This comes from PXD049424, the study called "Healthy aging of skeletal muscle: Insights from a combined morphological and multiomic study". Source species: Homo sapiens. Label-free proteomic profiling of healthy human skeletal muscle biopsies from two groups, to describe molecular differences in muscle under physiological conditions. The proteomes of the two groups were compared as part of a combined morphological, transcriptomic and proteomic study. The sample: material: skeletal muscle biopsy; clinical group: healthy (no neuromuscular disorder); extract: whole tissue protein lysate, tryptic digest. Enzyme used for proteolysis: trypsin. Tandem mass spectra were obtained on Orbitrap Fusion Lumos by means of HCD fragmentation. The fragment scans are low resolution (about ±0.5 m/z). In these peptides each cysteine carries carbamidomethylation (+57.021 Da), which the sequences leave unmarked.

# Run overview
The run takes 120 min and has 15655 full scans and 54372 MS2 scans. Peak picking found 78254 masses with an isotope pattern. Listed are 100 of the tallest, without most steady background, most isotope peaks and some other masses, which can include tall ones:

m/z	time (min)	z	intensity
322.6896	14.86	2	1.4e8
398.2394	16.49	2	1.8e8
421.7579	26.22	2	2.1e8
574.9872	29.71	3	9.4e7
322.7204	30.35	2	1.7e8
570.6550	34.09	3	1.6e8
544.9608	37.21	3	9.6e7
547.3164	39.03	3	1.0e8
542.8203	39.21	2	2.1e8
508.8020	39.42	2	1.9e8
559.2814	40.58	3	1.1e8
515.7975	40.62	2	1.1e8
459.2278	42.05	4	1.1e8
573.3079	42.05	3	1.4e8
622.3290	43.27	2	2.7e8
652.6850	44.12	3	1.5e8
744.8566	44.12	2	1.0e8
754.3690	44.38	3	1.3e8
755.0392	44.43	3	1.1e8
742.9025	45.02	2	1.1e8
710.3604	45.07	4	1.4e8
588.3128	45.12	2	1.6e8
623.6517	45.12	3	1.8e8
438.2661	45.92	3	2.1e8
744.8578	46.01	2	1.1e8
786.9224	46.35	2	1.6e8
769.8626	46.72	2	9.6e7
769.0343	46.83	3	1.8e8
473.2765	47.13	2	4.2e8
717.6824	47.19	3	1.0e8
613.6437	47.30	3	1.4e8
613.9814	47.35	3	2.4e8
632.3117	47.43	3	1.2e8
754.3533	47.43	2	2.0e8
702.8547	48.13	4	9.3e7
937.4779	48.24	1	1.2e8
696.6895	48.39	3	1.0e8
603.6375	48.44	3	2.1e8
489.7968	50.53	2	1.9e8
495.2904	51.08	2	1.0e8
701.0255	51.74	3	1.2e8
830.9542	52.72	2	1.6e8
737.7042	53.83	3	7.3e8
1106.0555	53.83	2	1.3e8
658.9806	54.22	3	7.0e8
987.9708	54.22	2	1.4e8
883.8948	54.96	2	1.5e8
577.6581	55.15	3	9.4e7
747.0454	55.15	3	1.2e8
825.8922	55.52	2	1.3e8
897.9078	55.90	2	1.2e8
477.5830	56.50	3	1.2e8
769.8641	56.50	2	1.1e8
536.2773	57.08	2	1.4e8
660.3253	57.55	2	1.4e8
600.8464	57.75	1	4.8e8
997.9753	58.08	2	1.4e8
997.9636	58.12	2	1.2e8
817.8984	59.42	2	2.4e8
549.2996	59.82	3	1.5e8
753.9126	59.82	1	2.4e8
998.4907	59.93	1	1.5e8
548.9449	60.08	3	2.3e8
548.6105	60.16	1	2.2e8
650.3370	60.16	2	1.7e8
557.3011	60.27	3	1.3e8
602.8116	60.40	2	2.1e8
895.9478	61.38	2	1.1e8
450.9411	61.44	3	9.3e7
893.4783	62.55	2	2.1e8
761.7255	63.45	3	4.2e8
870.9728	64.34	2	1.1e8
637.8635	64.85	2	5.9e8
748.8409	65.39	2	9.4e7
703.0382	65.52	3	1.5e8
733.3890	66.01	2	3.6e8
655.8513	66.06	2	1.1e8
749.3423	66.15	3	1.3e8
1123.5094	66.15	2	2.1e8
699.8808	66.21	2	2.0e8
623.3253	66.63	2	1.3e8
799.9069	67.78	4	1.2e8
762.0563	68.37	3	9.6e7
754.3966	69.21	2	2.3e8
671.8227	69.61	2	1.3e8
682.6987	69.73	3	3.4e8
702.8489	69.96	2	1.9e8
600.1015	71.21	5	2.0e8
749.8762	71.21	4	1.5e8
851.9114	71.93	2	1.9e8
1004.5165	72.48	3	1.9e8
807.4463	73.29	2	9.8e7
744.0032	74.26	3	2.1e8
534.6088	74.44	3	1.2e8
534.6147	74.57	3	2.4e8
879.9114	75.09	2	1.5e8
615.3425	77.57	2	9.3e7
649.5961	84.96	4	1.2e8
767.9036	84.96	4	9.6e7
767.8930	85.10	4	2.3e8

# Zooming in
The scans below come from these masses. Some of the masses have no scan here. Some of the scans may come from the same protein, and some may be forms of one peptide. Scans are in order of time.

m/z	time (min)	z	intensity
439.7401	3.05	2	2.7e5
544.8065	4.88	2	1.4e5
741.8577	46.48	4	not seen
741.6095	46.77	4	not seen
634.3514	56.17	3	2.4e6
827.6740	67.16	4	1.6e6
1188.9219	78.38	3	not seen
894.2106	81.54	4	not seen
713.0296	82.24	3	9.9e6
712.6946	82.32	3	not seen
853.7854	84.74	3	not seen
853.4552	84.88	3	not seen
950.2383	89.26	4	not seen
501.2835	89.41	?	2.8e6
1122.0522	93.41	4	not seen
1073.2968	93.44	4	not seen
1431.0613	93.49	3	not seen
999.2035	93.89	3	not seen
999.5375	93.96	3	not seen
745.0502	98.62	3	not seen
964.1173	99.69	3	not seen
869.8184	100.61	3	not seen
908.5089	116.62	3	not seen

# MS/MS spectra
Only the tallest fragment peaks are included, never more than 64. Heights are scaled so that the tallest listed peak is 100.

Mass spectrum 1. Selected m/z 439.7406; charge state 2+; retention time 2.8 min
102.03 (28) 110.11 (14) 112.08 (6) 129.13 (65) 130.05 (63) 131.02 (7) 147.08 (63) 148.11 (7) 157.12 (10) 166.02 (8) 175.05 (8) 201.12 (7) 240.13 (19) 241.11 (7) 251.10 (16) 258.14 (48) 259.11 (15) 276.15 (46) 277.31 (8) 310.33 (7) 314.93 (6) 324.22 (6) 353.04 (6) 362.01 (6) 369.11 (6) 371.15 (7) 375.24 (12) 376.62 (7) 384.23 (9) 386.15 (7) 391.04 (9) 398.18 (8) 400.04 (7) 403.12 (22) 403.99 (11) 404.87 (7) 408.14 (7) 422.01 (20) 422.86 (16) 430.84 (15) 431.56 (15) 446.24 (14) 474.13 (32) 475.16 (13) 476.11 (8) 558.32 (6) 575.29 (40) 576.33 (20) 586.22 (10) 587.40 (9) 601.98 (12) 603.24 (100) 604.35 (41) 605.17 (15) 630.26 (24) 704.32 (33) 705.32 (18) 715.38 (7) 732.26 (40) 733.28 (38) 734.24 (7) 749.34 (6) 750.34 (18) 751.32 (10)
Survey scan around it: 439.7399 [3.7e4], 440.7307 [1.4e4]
What it could be:
  RFVAEEK 0.90
  KM[Oxidation]AQKEK 0.05
Protein: Titin (TTN, Q8WZ42)
Matched peaks (best match): y(1) 147.08, y(5) 575.29, b(3) 403.12, b(4) 474.13, b(5) 603.24, b(6) 732.26, b(3)-NH3 386.15, b(5)-NH3 586.22, b(6)-NH3 715.38, a(3) 375.24, a(4) 446.24, a(1) or y(1)-H2O 129.13, a(2) or y(2) 276.15, p-H2O++ 430.84, b(4) 13C 475.16, y(5) 13C 576.33, b(5) 13C 604.35

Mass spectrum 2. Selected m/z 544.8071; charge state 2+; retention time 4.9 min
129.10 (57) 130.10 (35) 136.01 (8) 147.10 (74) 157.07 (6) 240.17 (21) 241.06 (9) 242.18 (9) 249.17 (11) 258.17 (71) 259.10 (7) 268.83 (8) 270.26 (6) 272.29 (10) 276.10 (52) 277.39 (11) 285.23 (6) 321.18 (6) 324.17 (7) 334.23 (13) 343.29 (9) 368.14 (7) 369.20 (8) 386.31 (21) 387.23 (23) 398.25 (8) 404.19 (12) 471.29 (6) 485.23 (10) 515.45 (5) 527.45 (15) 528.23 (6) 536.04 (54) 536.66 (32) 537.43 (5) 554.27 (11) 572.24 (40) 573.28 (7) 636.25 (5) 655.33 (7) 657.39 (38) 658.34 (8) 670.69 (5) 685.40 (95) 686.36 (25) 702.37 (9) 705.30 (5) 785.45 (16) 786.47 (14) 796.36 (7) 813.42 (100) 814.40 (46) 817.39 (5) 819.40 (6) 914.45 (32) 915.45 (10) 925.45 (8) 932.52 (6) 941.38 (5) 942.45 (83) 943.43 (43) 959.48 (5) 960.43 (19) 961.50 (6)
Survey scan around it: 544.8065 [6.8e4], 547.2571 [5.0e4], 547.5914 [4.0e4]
What it could be:
  RLNTSIQEK 0.99
Protein: Protein unc-45 homolog B (UNC45B, Q8IWX7)
Matched peaks: y(1) 147.10, y(2) 276.10, y(3) 404.19, y(6) 705.30, y(7) 819.40, y(8) 932.52, b(2) 270.26, b(4) 485.23, b(5) 572.24, b(6) 685.40, b(6)++ 343.29, b(7) 813.42, b(8) 942.45, y(3)-NH3 387.23, b(5)-H2O 554.27, b(7)-NH3 796.36, b(8)-NH3 925.45, a(1) 129.10, a(7) 785.45, p-H2O++ 536.04, b(5) 13C 573.28, b(6) 13C 686.36, b(7) 13C 814.40, b(8) 13C 943.43

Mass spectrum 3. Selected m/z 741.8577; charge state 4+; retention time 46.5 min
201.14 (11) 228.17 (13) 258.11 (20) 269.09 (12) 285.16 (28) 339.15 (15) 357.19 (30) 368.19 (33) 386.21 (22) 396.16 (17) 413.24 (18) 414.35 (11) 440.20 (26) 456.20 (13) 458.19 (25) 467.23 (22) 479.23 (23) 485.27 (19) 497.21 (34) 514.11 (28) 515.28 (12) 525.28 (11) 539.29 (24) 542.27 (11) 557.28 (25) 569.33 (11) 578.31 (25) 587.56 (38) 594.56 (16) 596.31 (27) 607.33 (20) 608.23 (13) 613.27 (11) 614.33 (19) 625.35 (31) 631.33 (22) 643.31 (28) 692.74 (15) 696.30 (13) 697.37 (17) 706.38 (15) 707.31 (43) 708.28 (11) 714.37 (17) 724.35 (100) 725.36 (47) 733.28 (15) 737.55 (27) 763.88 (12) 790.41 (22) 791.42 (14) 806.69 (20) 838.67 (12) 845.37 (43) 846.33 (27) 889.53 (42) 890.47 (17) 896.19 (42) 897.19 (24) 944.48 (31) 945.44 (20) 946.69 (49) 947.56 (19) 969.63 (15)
What it could be:
  WERPFEVKDTEEEDFHVDQVTTVK via the M+1 peak 0.85
  WERPFEVKDTEEEDFHVDQ[Deamidated]VTTVK 0.05
Protein: Alpha-1-antitrypsin (SERPINA1, P01009)
Matched peaks (best match): y(7) 790.41, y(8) 889.53, y(10)++ 587.56, y(16)++ 946.69, y(18)+++ 707.31, b(4) 569.33, b(4)++ 285.16, b(6) 845.37, b(7) 944.48, b(9)++ 594.56, b(14)++ 896.19, b(15)++ 969.63, y(14)++ or b(13)++ 838.67, y(7) 13C 791.42, b(6) 13C 846.33, y(8) 13C 890.47, b(7) 13C 945.44

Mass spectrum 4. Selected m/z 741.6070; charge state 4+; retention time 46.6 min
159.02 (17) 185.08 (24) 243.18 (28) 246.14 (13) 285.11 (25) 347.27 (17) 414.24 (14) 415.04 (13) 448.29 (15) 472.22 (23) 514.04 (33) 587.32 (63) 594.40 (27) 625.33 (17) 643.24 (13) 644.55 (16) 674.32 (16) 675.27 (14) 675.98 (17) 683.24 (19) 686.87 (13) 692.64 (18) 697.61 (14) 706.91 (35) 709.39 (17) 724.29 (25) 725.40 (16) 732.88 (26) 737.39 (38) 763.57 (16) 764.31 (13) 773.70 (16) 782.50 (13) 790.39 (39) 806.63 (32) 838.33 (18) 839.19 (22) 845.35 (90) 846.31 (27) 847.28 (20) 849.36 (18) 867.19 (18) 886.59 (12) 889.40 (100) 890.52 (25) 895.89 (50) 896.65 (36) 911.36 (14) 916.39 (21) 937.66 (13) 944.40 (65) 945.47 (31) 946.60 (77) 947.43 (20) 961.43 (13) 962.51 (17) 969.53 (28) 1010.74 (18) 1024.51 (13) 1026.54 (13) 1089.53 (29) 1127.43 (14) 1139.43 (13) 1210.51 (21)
What it could be:
  WERPFEVKDTEEEDFHVDQVTTVK 0.99
Protein: Alpha-1-antitrypsin (SERPINA1, P01009)
Matched peaks: y(2) 246.14, y(3) 347.27, y(4) 448.29, y(7) 790.39, y(8) 889.40, y(9) 1026.54, y(9)++ 514.04, y(10)++ 587.32, y(16)++ 946.60, y(17)++ 1010.74, y(18)+++ 706.91, b(3) 472.22, b(4)++ 285.11, b(6) 845.35, b(7) 944.40, b(9)++ 594.40, b(14)++ 895.89, b(15)++ 969.53, b(19)+++ 806.63, a(7) 916.39, y(12)++ or b(11)++ 709.39, y(13)++ or b(12)++ 773.70, y(14)++ or b(13)++ 838.33, p-H2O++++ 737.39, immonium W 159.02, b(6) 13C 846.31, y(8) 13C 890.52, b(7) 13C 945.47

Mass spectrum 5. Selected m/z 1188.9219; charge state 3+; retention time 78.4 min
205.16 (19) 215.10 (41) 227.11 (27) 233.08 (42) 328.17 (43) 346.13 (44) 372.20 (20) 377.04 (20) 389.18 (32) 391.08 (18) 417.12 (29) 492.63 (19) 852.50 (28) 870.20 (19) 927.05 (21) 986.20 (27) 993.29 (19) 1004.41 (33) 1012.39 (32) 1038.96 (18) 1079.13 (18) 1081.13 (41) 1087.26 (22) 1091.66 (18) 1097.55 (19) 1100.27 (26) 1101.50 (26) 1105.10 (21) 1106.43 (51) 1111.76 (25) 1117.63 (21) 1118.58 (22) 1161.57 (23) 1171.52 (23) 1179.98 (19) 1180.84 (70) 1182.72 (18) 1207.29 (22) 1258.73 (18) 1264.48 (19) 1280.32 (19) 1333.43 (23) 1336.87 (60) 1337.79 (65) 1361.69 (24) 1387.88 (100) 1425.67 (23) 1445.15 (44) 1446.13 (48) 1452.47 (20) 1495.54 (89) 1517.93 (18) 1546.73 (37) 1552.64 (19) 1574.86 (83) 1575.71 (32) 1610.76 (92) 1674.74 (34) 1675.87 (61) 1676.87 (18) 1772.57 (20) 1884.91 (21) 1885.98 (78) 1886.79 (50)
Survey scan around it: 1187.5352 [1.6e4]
What it could be:
  MTIAGTTDTPTDVTHHPIPSEEDINFILN[Deamidated]EVR 0.20
  MTIAGTTDTPTDVTHHPIPSEEDINFILNEVR via the M+1 peak 0.10
  MTIAGTTDTPTDVTHHPIPSEEDIN[Deamidated]FILNEVR 0.05
Protein: Glycerol-3-phosphate dehydrogenase, mitochondrial (GPD2, P43304), if the peptide is right
Matched peaks (best match): y(9) 1118.58, y(14) 1675.87, y(16) 1885.98, y(17)++ 1012.39, y(20)++ 1180.84, y(24)++ 1387.88, y(25)++ 1445.15, y(26)++ 1495.54, y(27)++ 1546.73, y(28)++ 1574.86, y(29)++ 1610.76, y(30)+++ 1111.76, b(2) 233.08, b(3) 346.13, b(4) 417.12, b(25)++ 1337.79, b(2)-H2O 215.10, b(3)-H2O 328.17, a(2) 205.16, a(4) 389.18, y(14) 13C 1676.87, y(16) 13C 1886.79

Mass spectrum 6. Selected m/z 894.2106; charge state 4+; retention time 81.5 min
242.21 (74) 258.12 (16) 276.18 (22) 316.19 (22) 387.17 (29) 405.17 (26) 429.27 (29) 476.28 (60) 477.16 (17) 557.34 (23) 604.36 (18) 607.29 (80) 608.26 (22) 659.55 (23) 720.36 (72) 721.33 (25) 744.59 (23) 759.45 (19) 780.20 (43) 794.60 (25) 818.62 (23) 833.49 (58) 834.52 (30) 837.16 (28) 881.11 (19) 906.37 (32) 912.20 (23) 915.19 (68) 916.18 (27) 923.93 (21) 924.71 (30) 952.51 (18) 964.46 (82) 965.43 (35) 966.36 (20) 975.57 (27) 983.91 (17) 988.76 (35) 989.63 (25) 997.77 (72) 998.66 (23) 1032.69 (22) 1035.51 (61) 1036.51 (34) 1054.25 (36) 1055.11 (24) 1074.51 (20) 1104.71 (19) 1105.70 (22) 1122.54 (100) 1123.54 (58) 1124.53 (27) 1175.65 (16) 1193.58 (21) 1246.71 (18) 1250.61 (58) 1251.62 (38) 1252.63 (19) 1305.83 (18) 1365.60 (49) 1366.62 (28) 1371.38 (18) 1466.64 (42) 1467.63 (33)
What it could be: none found

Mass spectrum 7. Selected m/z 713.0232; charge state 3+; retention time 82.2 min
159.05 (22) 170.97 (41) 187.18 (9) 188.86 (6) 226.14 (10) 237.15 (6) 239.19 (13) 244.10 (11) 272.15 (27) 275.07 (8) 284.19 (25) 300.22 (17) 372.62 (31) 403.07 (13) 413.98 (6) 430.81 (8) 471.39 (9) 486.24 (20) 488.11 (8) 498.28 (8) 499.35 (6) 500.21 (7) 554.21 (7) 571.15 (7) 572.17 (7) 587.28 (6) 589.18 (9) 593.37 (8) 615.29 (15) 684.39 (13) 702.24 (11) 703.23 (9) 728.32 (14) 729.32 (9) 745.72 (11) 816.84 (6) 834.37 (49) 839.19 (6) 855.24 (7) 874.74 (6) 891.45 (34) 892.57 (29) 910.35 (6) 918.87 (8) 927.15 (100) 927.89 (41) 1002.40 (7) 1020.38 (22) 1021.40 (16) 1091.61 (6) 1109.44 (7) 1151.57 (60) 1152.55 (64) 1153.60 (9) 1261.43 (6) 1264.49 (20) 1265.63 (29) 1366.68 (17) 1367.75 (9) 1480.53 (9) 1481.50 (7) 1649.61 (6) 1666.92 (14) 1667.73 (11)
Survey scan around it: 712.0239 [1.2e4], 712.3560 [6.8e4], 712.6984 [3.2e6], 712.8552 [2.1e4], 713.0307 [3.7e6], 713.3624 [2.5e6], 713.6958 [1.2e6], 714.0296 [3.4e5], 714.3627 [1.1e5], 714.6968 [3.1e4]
What it could be: unknown

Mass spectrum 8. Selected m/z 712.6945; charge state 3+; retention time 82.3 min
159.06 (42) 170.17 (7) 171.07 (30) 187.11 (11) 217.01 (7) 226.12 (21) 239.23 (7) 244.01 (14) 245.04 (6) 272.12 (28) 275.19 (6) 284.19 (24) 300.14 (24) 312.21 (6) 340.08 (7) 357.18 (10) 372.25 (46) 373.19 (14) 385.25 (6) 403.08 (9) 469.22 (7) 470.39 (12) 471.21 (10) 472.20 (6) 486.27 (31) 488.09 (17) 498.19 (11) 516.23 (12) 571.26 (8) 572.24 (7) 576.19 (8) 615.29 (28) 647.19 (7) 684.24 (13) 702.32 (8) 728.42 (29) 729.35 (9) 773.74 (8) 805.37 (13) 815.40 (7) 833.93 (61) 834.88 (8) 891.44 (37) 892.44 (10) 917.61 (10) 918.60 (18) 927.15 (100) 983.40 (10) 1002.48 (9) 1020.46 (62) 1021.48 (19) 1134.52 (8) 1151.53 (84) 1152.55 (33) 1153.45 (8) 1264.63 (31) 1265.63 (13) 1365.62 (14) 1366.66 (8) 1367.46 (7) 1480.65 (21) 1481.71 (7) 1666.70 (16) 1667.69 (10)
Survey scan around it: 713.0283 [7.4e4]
What it could be:
  GIIWGEDTLMEYLENPKK 0.99
Protein: Cytochrome c (CYCS, P99999)
Matched peaks: y(2) 275.19, y(3) 372.25, y(3)++ 187.11, y(4) 486.27, y(5) 615.29, y(6) 728.42, y(7) 891.44, y(8) 1020.46, y(9) 1151.53, y(9)++ 576.19, y(10) 1264.63, y(11) 1365.62, y(12) 1480.65, y(13)++ 805.37, y(14) 1666.70, y(14)++ 833.93, y(15)++ 927.15, y(16)++ 983.40, b(2) 171.07, b(3) 284.19, y(4)-NH3 469.22, y(8)-H2O 1002.48, y(9)-NH3 1134.52, immonium W 159.06, y(3) 13C 373.19, y(6) 13C 729.35, y(7) 13C 892.44, y(8) 13C 1021.48, y(9) 13C 1152.55, y(10) 13C 1265.63, y(11) 13C 1366.66, y(12) 13C 1481.71, y(14) 13C 1667.69

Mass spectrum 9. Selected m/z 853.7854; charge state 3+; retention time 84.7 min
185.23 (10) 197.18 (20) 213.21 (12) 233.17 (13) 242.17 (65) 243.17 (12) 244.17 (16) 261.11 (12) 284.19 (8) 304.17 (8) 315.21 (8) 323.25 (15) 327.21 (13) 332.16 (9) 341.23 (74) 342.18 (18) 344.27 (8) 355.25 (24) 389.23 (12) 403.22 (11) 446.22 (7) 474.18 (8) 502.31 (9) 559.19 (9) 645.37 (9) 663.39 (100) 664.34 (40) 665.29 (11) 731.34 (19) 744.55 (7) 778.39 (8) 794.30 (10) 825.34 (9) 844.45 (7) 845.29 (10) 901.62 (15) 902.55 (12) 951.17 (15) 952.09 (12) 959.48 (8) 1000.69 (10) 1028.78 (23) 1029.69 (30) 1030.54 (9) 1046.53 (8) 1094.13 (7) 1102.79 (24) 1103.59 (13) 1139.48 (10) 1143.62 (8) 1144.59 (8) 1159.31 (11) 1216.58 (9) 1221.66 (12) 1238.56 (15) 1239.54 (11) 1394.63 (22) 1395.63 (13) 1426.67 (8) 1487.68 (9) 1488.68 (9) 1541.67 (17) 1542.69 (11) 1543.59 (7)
What it could be:
  AAVLFGVVNTVACLDHLDPPQPPK via the M+1 peak 0.65
  AAVLFGVVN[Deamidated]TVACLDHLDPPQPPK 0.20
Protein: Protein-cysteine N-palmitoyltransferase HHAT-like protein (HHATL, Q9HCP6)
Matched peaks (best match): y(2) 244.17, y(3) 341.23, y(6) 663.39, y(6)++ 332.16, y(7) 778.39, y(8)++ 446.22, y(10) 1143.62, y(13) 1487.68, y(13)++ 744.55, y(14)++ 794.30, y(15)++ 844.45, y(16)++ 901.62, y(17)++ 951.17, y(18)++ 1000.69, y(20)++ 1102.79, y(21)++ 1159.31, b(3) 242.17, b(4) 355.25, b(5) 502.31, b(6) 559.19, y(3)-H2O 323.25, y(6)-H2O 645.37, a(4) 327.21, y(6) 13C 664.34, y(13) 13C 1488.68

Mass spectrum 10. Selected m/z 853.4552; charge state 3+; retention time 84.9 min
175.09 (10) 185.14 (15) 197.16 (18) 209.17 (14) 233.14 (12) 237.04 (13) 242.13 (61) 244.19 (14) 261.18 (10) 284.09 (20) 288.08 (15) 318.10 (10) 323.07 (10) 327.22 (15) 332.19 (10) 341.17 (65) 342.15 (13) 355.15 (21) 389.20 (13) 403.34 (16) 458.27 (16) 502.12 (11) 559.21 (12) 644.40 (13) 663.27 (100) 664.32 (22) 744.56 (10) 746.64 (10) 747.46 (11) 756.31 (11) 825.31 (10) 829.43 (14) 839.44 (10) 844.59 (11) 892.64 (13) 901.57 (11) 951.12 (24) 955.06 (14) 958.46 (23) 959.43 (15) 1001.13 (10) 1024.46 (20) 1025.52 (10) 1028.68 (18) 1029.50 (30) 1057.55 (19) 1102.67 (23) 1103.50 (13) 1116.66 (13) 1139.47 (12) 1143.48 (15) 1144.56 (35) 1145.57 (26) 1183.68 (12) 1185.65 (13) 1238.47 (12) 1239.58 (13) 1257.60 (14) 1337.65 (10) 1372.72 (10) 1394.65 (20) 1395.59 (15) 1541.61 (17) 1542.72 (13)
What it could be:
  AAVLFGVVNTVACLDHLDPPQPPK 0.99
Protein: Protein-cysteine N-palmitoyltransferase HHAT-like protein (HHATL, Q9HCP6)
Matched peaks: y(2) 244.19, y(3) 341.17, y(6) 663.27, y(6)++ 332.19, y(10) 1143.48, y(13)++ 744.56, y(15)++ 844.59, y(16)++ 901.57, y(17)++ 951.12, y(19)++ 1029.50, y(20)++ 1102.67, b(3) 242.13, b(4) 355.15, b(5) 502.12, b(6) 559.21, y(11)-NH3 1239.58, a(4) 327.22, y(6) 13C 664.32

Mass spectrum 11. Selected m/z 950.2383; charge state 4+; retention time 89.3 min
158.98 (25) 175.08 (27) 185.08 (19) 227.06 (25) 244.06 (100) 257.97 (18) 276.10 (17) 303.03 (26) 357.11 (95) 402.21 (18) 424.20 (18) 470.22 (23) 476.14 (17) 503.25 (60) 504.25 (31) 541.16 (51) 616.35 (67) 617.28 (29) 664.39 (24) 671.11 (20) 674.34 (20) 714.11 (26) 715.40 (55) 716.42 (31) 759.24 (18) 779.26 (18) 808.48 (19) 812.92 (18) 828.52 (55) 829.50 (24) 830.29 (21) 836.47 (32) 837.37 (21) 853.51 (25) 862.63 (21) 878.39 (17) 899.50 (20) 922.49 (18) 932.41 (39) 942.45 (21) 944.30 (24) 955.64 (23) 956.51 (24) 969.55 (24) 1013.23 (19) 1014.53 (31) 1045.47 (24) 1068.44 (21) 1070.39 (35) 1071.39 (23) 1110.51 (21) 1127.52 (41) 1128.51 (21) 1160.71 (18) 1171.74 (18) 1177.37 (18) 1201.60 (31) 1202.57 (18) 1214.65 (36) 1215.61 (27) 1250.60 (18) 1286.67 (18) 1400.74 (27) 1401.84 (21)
What it could be:
  DQLLAINGVSCTNLSHASAMSLIDASGNQLVLTVQR via the M+1 peak 0.40
  DQLLAIN[Deamidated]GVSCTNLSHASAMSLIDASGNQLVLTVQR 0.35
  DQLLAINGVSCTN[Deamidated]LSHASAMSLIDASGNQLVLTVQR 0.10
Protein: Synaptopodin 2-like protein (SYNPO2L, Q9H987), if the peptide is right
Matched peaks (best match): y(1) 175.08, y(2) 303.03, y(3) 402.21, y(4) 503.25, y(5) 616.35, y(6) 715.40, y(7) 828.52, y(8) 956.51, y(10) 1127.52, y(11) 1214.65, y(13) 1400.74, b(2) 244.06, b(3) 357.11, b(4) 470.22, b(5) 541.16, b(16)++ 862.63, b(2)-NH3 227.06, b(8)-NH3 808.48, b(18)-H2O++ 932.41, y(5) 13C 617.28, y(6) 13C 716.42, y(7) 13C 829.50, y(10) 13C 1128.51, y(11) 13C 1215.61, y(13) 13C 1401.84

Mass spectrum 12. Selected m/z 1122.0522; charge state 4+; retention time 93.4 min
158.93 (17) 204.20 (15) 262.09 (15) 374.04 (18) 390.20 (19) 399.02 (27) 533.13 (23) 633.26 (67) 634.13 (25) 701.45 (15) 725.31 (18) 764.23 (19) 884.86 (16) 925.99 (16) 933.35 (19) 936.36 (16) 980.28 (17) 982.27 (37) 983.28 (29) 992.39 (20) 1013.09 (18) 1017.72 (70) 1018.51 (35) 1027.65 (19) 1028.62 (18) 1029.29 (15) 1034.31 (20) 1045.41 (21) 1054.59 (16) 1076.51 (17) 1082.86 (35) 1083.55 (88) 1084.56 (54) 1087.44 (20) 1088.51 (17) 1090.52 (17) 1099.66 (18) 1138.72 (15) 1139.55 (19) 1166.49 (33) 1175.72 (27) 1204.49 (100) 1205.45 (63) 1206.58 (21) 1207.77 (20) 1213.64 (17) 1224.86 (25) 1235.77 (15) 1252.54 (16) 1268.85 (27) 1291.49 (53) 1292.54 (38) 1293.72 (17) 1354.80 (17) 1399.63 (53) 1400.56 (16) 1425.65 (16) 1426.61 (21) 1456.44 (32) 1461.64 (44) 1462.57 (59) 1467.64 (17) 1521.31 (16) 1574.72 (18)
What it could be:
  YICPHAPVRPVTLN[Deamidated]MNVAMPSWFDIIGLSPDSQEDESGIK 0.20
  YICPHAPVRPVTLNMN[Deamidated]VAMPSWFDIIGLSPDSQEDESGIK 0.15
  YICPHAPVRPVTLNMNVAMPSWFDIIGLSPDSQEDESGIK via the M+1 peak 0.05
Protein: Acyl-protein thioesterase 1 (LYPLA1, O75608), if the peptide is right
Matched peaks (best match): y(5) 533.13, y(9) 992.39, y(11) 1204.49, y(12) 1291.49, y(14) 1461.64, y(15) 1574.72, b(17)++ 982.27, b(19)++ 1083.55, b(21)++ 1175.72, b(22)++ 1268.85, b(24)++ 1399.63, b(25)++ 1456.44, y(23)-H2O++ 1252.54, b(9)-H2O 1076.51, b(21)-H2O++ 1166.49, immonium W 158.93, y(11) 13C 1205.45, y(12) 13C 1292.54

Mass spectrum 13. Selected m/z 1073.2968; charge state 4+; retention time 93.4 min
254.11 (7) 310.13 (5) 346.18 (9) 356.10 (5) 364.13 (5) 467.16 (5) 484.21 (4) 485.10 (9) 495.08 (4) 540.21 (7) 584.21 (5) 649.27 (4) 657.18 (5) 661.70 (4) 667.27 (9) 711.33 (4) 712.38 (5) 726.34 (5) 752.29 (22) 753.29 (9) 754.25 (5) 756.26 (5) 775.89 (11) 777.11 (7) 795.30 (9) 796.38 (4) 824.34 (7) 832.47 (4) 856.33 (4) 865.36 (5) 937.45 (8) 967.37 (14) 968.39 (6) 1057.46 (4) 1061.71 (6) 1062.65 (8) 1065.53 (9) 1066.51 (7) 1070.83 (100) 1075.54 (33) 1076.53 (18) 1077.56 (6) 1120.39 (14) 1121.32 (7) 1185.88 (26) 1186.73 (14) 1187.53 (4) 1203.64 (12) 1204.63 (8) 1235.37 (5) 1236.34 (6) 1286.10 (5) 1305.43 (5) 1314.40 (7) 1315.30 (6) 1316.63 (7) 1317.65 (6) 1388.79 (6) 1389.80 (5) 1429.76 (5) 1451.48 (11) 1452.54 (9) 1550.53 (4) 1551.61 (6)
What it could be:
  VTYMTAQGDPEEEVIGTVMVPGSQNNLLLKPLLPDTEYK 0.99
Protein: Collagen alpha-1(XIV) chain (COL14A1, Q05707)
Matched peaks: y(2) 310.13, y(4) 540.21, y(6) 752.29, y(7) 865.36, y(9) 1075.54, y(10) 1203.64, y(11) 1316.63, y(12) 1429.76, y(19)++ 1070.83, y(20)++ 1120.39, y(21)++ 1185.88, y(22)++ 1235.37, y(24)++ 1314.40, b(3) 364.13, b(4) 495.08, b(6) 667.27, b(7) 795.30, b(9) 967.37, b(13) 1451.48, b(14) 1550.53, b(14)++ 775.89, y(9)-H2O 1057.46, b(3)-H2O 346.18, b(6)-H2O 649.27, a(4) 467.16, y(6) 13C 753.29, b(7) 13C 796.38, b(9) 13C 968.39, y(9) 13C 1076.53, y(10) 13C 1204.63, b(13) 13C 1452.54

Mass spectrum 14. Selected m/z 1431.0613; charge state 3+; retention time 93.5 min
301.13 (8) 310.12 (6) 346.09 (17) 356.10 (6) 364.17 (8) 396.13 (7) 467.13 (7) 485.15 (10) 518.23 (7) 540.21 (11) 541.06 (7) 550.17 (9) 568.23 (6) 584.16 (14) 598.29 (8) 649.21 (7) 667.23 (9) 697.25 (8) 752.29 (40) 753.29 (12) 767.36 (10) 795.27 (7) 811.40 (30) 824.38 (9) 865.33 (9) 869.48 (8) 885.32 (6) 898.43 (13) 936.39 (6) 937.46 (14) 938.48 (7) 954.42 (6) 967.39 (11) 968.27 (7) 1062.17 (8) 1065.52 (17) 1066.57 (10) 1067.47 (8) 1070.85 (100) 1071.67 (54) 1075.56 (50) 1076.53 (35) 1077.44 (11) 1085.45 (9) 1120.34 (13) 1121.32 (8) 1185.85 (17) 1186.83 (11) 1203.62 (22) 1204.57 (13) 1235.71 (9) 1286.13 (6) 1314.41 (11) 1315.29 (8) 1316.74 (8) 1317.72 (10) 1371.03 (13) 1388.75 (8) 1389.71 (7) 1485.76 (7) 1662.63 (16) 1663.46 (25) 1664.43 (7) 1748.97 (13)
What it could be:
  VTYMTAQGDPEEEVIGTVMVPGSQNN[Deamidated]LLLKPLLPDTEYK 0.30
  VTYMTAQGDPEEEVIGTVMVPGSQN[Deamidated]NLLLKPLLPDTEYK 0.25
  VTYMTAQGDPEEEVIGTVMVPGSQ[Deamidated]NNLLLKPLLPDTEYK 0.15
  VTYMTAQGDPEEEVIGTVMVPGSQNNLLLKPLLPDTEYK via the M+1 peak 0.15
Protein: Collagen alpha-1(XIV) chain (COL14A1, Q05707)
Matched peaks (best match): y(2) 310.12, y(4) 540.21, y(6) 752.29, y(7) 865.33, y(9) 1075.56, y(10) 1203.62, y(11) 1316.74, y(19)++ 1070.85, y(22)++ 1235.71, y(23)++ 1286.13, y(25)++ 1371.03, y(27)++ 1485.76, y(30)++ 1662.63, y(32)++ 1748.97, b(3) 364.17, b(6) 667.23, b(7) 795.27, b(9) 967.39, b(25)++ 1317.72, y(19)-H2O++ 1062.17, b(3)-H2O 346.09, b(6)-H2O 649.21, a(4) 467.13, a(5) 568.23, a(7) 767.36, a(8) or y(22)+++ 824.38, y(6) 13C 753.29, b(9) 13C 968.27, y(9) 13C 1076.53, y(10) 13C 1204.57

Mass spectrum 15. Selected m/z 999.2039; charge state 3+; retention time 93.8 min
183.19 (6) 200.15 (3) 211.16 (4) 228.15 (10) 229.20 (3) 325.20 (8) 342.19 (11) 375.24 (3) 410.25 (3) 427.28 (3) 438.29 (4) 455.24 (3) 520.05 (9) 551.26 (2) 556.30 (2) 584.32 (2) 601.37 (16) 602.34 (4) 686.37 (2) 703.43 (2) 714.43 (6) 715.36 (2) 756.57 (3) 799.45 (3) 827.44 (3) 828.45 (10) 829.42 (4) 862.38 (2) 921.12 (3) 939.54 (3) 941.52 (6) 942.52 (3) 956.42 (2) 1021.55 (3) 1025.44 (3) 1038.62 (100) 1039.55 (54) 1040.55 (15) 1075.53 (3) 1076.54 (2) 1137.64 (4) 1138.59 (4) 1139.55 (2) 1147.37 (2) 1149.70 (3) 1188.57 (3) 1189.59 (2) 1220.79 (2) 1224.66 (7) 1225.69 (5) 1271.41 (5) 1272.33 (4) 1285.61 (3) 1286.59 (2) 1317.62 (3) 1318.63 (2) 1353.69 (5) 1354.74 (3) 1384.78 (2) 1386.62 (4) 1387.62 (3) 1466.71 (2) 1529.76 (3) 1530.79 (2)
What it could be:
  LNNLTFLYLDHNALESVPLNLPESLR 0.99
Protein: Mimecan (OGN, P20774)
Matched peaks: y(3) 375.24, y(5) 601.37, y(6) 714.43, y(7) 828.45, y(8) 941.52, y(9) 1038.62, y(9)++ 520.05, y(10) 1137.64, y(11) 1224.66, y(12) 1353.69, y(21)++ 1220.79, y(22)++ 1271.41, y(24)++ 1384.78, b(2) 228.15, b(3) 342.19, b(4) 455.24, b(5) 556.30, b(6) 703.43, b(13) 1529.76, y(5)-NH3 584.32, y(9)-NH3 1021.55, b(2)-NH3 211.16, b(3)-NH3 325.20, b(4)-NH3 438.29, b(6)-NH3 686.37, b(7)-NH3 799.45, a(2) 200.15, a(4) 427.28, y(5) 13C 602.34, y(6) 13C 715.36, y(7) 13C 829.42, y(8) 13C 942.52, y(9) 13C 1039.55, y(11) 13C 1225.69, b(13) 13C 1530.79

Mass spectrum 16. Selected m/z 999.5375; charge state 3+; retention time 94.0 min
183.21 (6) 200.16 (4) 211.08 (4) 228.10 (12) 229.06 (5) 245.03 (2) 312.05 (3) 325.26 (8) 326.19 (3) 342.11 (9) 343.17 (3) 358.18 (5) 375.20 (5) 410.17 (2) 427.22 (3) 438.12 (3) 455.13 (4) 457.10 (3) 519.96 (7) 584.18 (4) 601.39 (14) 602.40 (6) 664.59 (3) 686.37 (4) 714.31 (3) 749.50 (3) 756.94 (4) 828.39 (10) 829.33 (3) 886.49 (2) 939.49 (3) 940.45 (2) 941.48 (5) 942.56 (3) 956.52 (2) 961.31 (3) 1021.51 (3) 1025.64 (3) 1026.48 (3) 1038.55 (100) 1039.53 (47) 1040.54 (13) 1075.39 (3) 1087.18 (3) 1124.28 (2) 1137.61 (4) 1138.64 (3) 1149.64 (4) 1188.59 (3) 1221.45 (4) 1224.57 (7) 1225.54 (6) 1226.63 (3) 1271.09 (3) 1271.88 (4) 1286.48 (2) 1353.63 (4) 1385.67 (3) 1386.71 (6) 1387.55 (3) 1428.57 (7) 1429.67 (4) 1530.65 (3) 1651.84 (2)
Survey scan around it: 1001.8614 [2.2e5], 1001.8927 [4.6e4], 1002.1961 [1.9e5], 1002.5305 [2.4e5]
What it could be:
  LNNLTFLYLDHNALESVPLNLPESLR via the M+1 peak 0.85
Protein: Mimecan (OGN, P20774)
Matched peaks: y(3) 375.20, y(5) 601.39, y(6) 714.31, y(7) 828.39, y(8) 941.48, y(9) 1038.55, y(10) 1137.61, y(11) 1224.57, y(12) 1353.63, y(15) 1651.84, y(22)++ 1271.09, b(2) 228.10, b(3) 342.11, b(4) 455.13, y(9)-NH3 1021.51, b(2)-NH3 211.08, b(6)-NH3 686.37, a(2) 200.16, a(4) 427.22, y(5) 13C 602.40, y(7) 13C 829.33, y(8) 13C 942.56, y(9) 13C 1039.53, y(10) 13C 1138.64, y(11) 13C 1225.54

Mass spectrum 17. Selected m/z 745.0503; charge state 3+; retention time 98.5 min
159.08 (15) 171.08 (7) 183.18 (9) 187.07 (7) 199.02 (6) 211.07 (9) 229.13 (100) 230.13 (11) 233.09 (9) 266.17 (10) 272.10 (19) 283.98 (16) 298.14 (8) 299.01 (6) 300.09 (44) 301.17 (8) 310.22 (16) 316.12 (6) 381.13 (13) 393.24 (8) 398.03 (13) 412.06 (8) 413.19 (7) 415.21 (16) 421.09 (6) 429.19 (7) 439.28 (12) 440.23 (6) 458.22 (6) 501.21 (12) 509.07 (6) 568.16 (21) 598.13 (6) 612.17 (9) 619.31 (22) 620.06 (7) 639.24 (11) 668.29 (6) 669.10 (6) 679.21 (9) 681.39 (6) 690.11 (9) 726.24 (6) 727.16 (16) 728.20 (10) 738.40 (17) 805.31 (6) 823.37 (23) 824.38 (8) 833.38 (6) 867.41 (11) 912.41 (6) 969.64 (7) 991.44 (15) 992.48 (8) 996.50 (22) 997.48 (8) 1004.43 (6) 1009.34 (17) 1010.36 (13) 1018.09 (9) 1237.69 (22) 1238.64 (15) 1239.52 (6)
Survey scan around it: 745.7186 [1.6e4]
What it could be:
  LWEPLVEEPPADQWKWPI 0.98
Protein: NADH dehydrogenase [ubiquinone] 1 alpha subcomplex subunit 5 (NDUFA5, Q16718)
Matched peaks: y(2) 229.13, y(3) 415.21, y(10) 1237.69, y(10)++ 619.31, b(2) 300.09, b(3) 429.19, b(5) 639.24, b(6) 738.40, b(7) 867.41, b(8) 996.50, y(2)-H2O 211.07, a(2) or y(4)++ 272.10, immonium W 159.08, b(8) 13C 997.48, y(10) 13C 1238.64

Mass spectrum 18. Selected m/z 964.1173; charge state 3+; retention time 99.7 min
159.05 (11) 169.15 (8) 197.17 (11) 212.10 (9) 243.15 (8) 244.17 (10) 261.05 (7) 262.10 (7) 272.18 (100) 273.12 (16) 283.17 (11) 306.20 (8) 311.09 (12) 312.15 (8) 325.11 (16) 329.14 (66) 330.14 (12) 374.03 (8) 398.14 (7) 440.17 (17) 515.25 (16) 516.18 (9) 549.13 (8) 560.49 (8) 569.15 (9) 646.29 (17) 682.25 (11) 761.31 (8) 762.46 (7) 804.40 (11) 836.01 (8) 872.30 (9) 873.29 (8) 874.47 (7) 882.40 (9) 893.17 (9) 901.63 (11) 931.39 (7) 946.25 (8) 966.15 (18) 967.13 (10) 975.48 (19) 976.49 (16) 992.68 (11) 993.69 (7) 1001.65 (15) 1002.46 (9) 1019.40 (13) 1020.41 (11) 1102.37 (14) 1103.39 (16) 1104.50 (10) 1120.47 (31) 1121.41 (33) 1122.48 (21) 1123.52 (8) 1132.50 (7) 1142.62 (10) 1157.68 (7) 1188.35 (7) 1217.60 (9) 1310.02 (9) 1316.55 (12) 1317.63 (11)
What it could be:
  APHPDQPEFTPVQDELEAMELWGPGV via the M+1 peak 0.80
  APHPDQPEFTPVQ[Deamidated]DELEAMELWGPGV 0.05
Protein: Collagen alpha-1(XIV) chain (COL14A1, Q05707)
Matched peaks (best match): y(3) 272.18, y(4) 329.14, y(5) 515.25, b(2) 169.15, b(3) 306.20, b(6) 646.29, b(8) 872.30, b(9) 1019.40, b(10) 1120.47, b(11) 1217.60, b(12) 1316.55, b(16)++ 901.63, b(17)++ 966.15, b(18)++ 1001.65, b(21)++ 1188.35, b(23)++ 1310.02, y(4)-H2O 311.09, b(10)-H2O 1102.37, b(10)-NH3 1103.39, b(15)-H2O++ 836.01, immonium W 159.05, b(10)-NH3 13C 1104.50, b(12) 13C 1317.63

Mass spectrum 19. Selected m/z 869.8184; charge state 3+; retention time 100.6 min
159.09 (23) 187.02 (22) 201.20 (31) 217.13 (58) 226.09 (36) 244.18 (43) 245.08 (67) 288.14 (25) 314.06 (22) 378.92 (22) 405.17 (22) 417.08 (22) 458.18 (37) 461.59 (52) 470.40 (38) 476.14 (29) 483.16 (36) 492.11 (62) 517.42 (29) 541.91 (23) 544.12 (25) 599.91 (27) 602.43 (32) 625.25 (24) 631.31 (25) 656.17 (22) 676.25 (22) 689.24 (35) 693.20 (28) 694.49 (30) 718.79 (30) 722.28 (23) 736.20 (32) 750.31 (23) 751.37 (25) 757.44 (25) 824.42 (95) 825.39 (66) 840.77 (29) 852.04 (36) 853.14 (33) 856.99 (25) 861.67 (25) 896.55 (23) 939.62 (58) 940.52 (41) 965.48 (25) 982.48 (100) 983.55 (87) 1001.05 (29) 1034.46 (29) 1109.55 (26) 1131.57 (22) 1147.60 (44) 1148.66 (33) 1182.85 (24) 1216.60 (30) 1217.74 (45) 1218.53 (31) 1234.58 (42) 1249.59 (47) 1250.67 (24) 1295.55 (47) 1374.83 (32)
What it could be:
  APPPIAYNPLLSPFFPQAAR[Deamidated]TLPK 0.40
Protein: Synaptopodin 2-like protein (SYNPO2L, Q9H987), if the peptide is right
Matched peaks: y(2) 244.18, y(4) 458.18, y(7) 757.44, y(9) 982.48, b(5) 476.14, b(8) 824.42, b(10) 1034.46, b(11) 1147.60, b(12) 1234.58, b(22)++ 1182.85, y(2)-H2O 226.09, y(9)-NH3 965.48, b(11) 13C 1148.66

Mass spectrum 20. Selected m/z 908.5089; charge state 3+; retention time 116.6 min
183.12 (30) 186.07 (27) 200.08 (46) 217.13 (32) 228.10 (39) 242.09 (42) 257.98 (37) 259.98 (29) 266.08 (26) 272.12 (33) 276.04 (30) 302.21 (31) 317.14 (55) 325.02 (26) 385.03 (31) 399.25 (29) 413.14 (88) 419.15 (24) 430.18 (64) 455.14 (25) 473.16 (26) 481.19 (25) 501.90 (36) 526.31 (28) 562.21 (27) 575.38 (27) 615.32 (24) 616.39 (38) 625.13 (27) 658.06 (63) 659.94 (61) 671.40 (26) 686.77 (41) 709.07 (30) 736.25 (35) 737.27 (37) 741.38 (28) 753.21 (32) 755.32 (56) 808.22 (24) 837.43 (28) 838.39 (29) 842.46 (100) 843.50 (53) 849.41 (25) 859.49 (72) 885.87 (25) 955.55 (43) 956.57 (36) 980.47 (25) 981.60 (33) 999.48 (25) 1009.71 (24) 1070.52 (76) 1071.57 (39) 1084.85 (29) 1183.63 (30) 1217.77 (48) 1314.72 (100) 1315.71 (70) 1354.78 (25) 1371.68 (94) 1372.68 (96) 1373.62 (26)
What it could be:
  NLNAIQTVSGILQGPFDLGNQLLGLK 0.99
Protein: Protein unc-45 homolog B (UNC45B, Q8IWX7)
Matched peaks: y(2) 259.98, y(3) 317.14, y(4) 430.18, y(5)++ 272.12, y(6) 671.40, y(8) 842.46, y(9) 955.55, y(10) 1070.52, y(11) 1217.77, y(12) 1314.72, y(13) 1371.68, y(13)++ 686.77, b(2) 228.10, b(4) 413.14, b(7) 755.32, y(2)-H2O 242.09, y(14)-H2O++ 741.38, b(3)-NH3 325.02, b(8)-NH3 837.43, b(10)-H2O 980.47, a(2) 200.08, b(5) or y(5)-NH3 526.31, y(8) 13C 843.50, y(10) 13C 1071.57, y(12) 13C 1315.71, y(13) 13C 1372.68

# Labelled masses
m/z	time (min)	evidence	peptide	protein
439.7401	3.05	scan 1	RFVAEEK	TTN
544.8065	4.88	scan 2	RLNTSIQEK	UNC45B
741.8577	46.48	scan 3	WERPFEVKDTEEEDFHVDQVTTVK via the M+1 peak	SERPINA1
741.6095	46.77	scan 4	WERPFEVKDTEEEDFHVDQVTTVK	SERPINA1
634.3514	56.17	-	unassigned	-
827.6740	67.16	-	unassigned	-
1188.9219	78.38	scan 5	MTIAGTTDTPTDVTHHPIPSEEDINFILN[Deamidated]EVR (only a guess)	GPD2, if the peptide is right
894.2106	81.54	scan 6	unassigned	-
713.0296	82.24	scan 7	unassigned	-
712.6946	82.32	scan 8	GIIWGEDTLMEYLENPKK	CYCS
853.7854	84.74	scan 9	AAVLFGVVNTVACLDHLDPPQPPK via the M+1 peak (uncertain)	HHATL
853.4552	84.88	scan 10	AAVLFGVVNTVACLDHLDPPQPPK	HHATL
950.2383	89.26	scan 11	DQLLAINGVSCTNLSHASAMSLIDASGNQLVLTVQR via the M+1 peak (only a guess)	SYNPO2L, if the peptide is right
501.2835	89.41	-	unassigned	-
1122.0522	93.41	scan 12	YICPHAPVRPVTLN[Deamidated]MNVAMPSWFDIIGLSPDSQEDESGIK (only a guess)	LYPLA1, if the peptide is right
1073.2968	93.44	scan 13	VTYMTAQGDPEEEVIGTVMVPGSQNNLLLKPLLPDTEYK	COL14A1
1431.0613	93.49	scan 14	VTYMTAQGDPEEEVIGTVMVPGSQNN[Deamidated]LLLKPLLPDTEYK (modification uncertain)	COL14A1
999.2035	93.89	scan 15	LNNLTFLYLDHNALESVPLNLPESLR	OGN
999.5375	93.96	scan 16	LNNLTFLYLDHNALESVPLNLPESLR via the M+1 peak	OGN
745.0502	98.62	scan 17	LWEPLVEEPPADQWKWPI	NDUFA5
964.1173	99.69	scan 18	APHPDQPEFTPVQDELEAMELWGPGV via the M+1 peak (uncertain)	COL14A1
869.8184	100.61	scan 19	APPPIAYNPLLSPFFPQAAR[Deamidated]TLPK (only a guess)	SYNPO2L, if the peptide is right
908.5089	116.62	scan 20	NLNAIQTVSGILQGPFDLGNQLLGLK	UNC45B

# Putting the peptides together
- Scans 2 and 20: 2 peptides of Protein unc-45 homolog B (UNC45B, Q8IWX7). These scans cover residues 119-127 and 395-420 of its 931 residues.
- Scans 13, 14 and 18: 2 peptides of Collagen alpha-1(XIV) chain (COL14A1, Q05707). These scans cover residues 767-805 and 1771-1796 of its 1796 residues.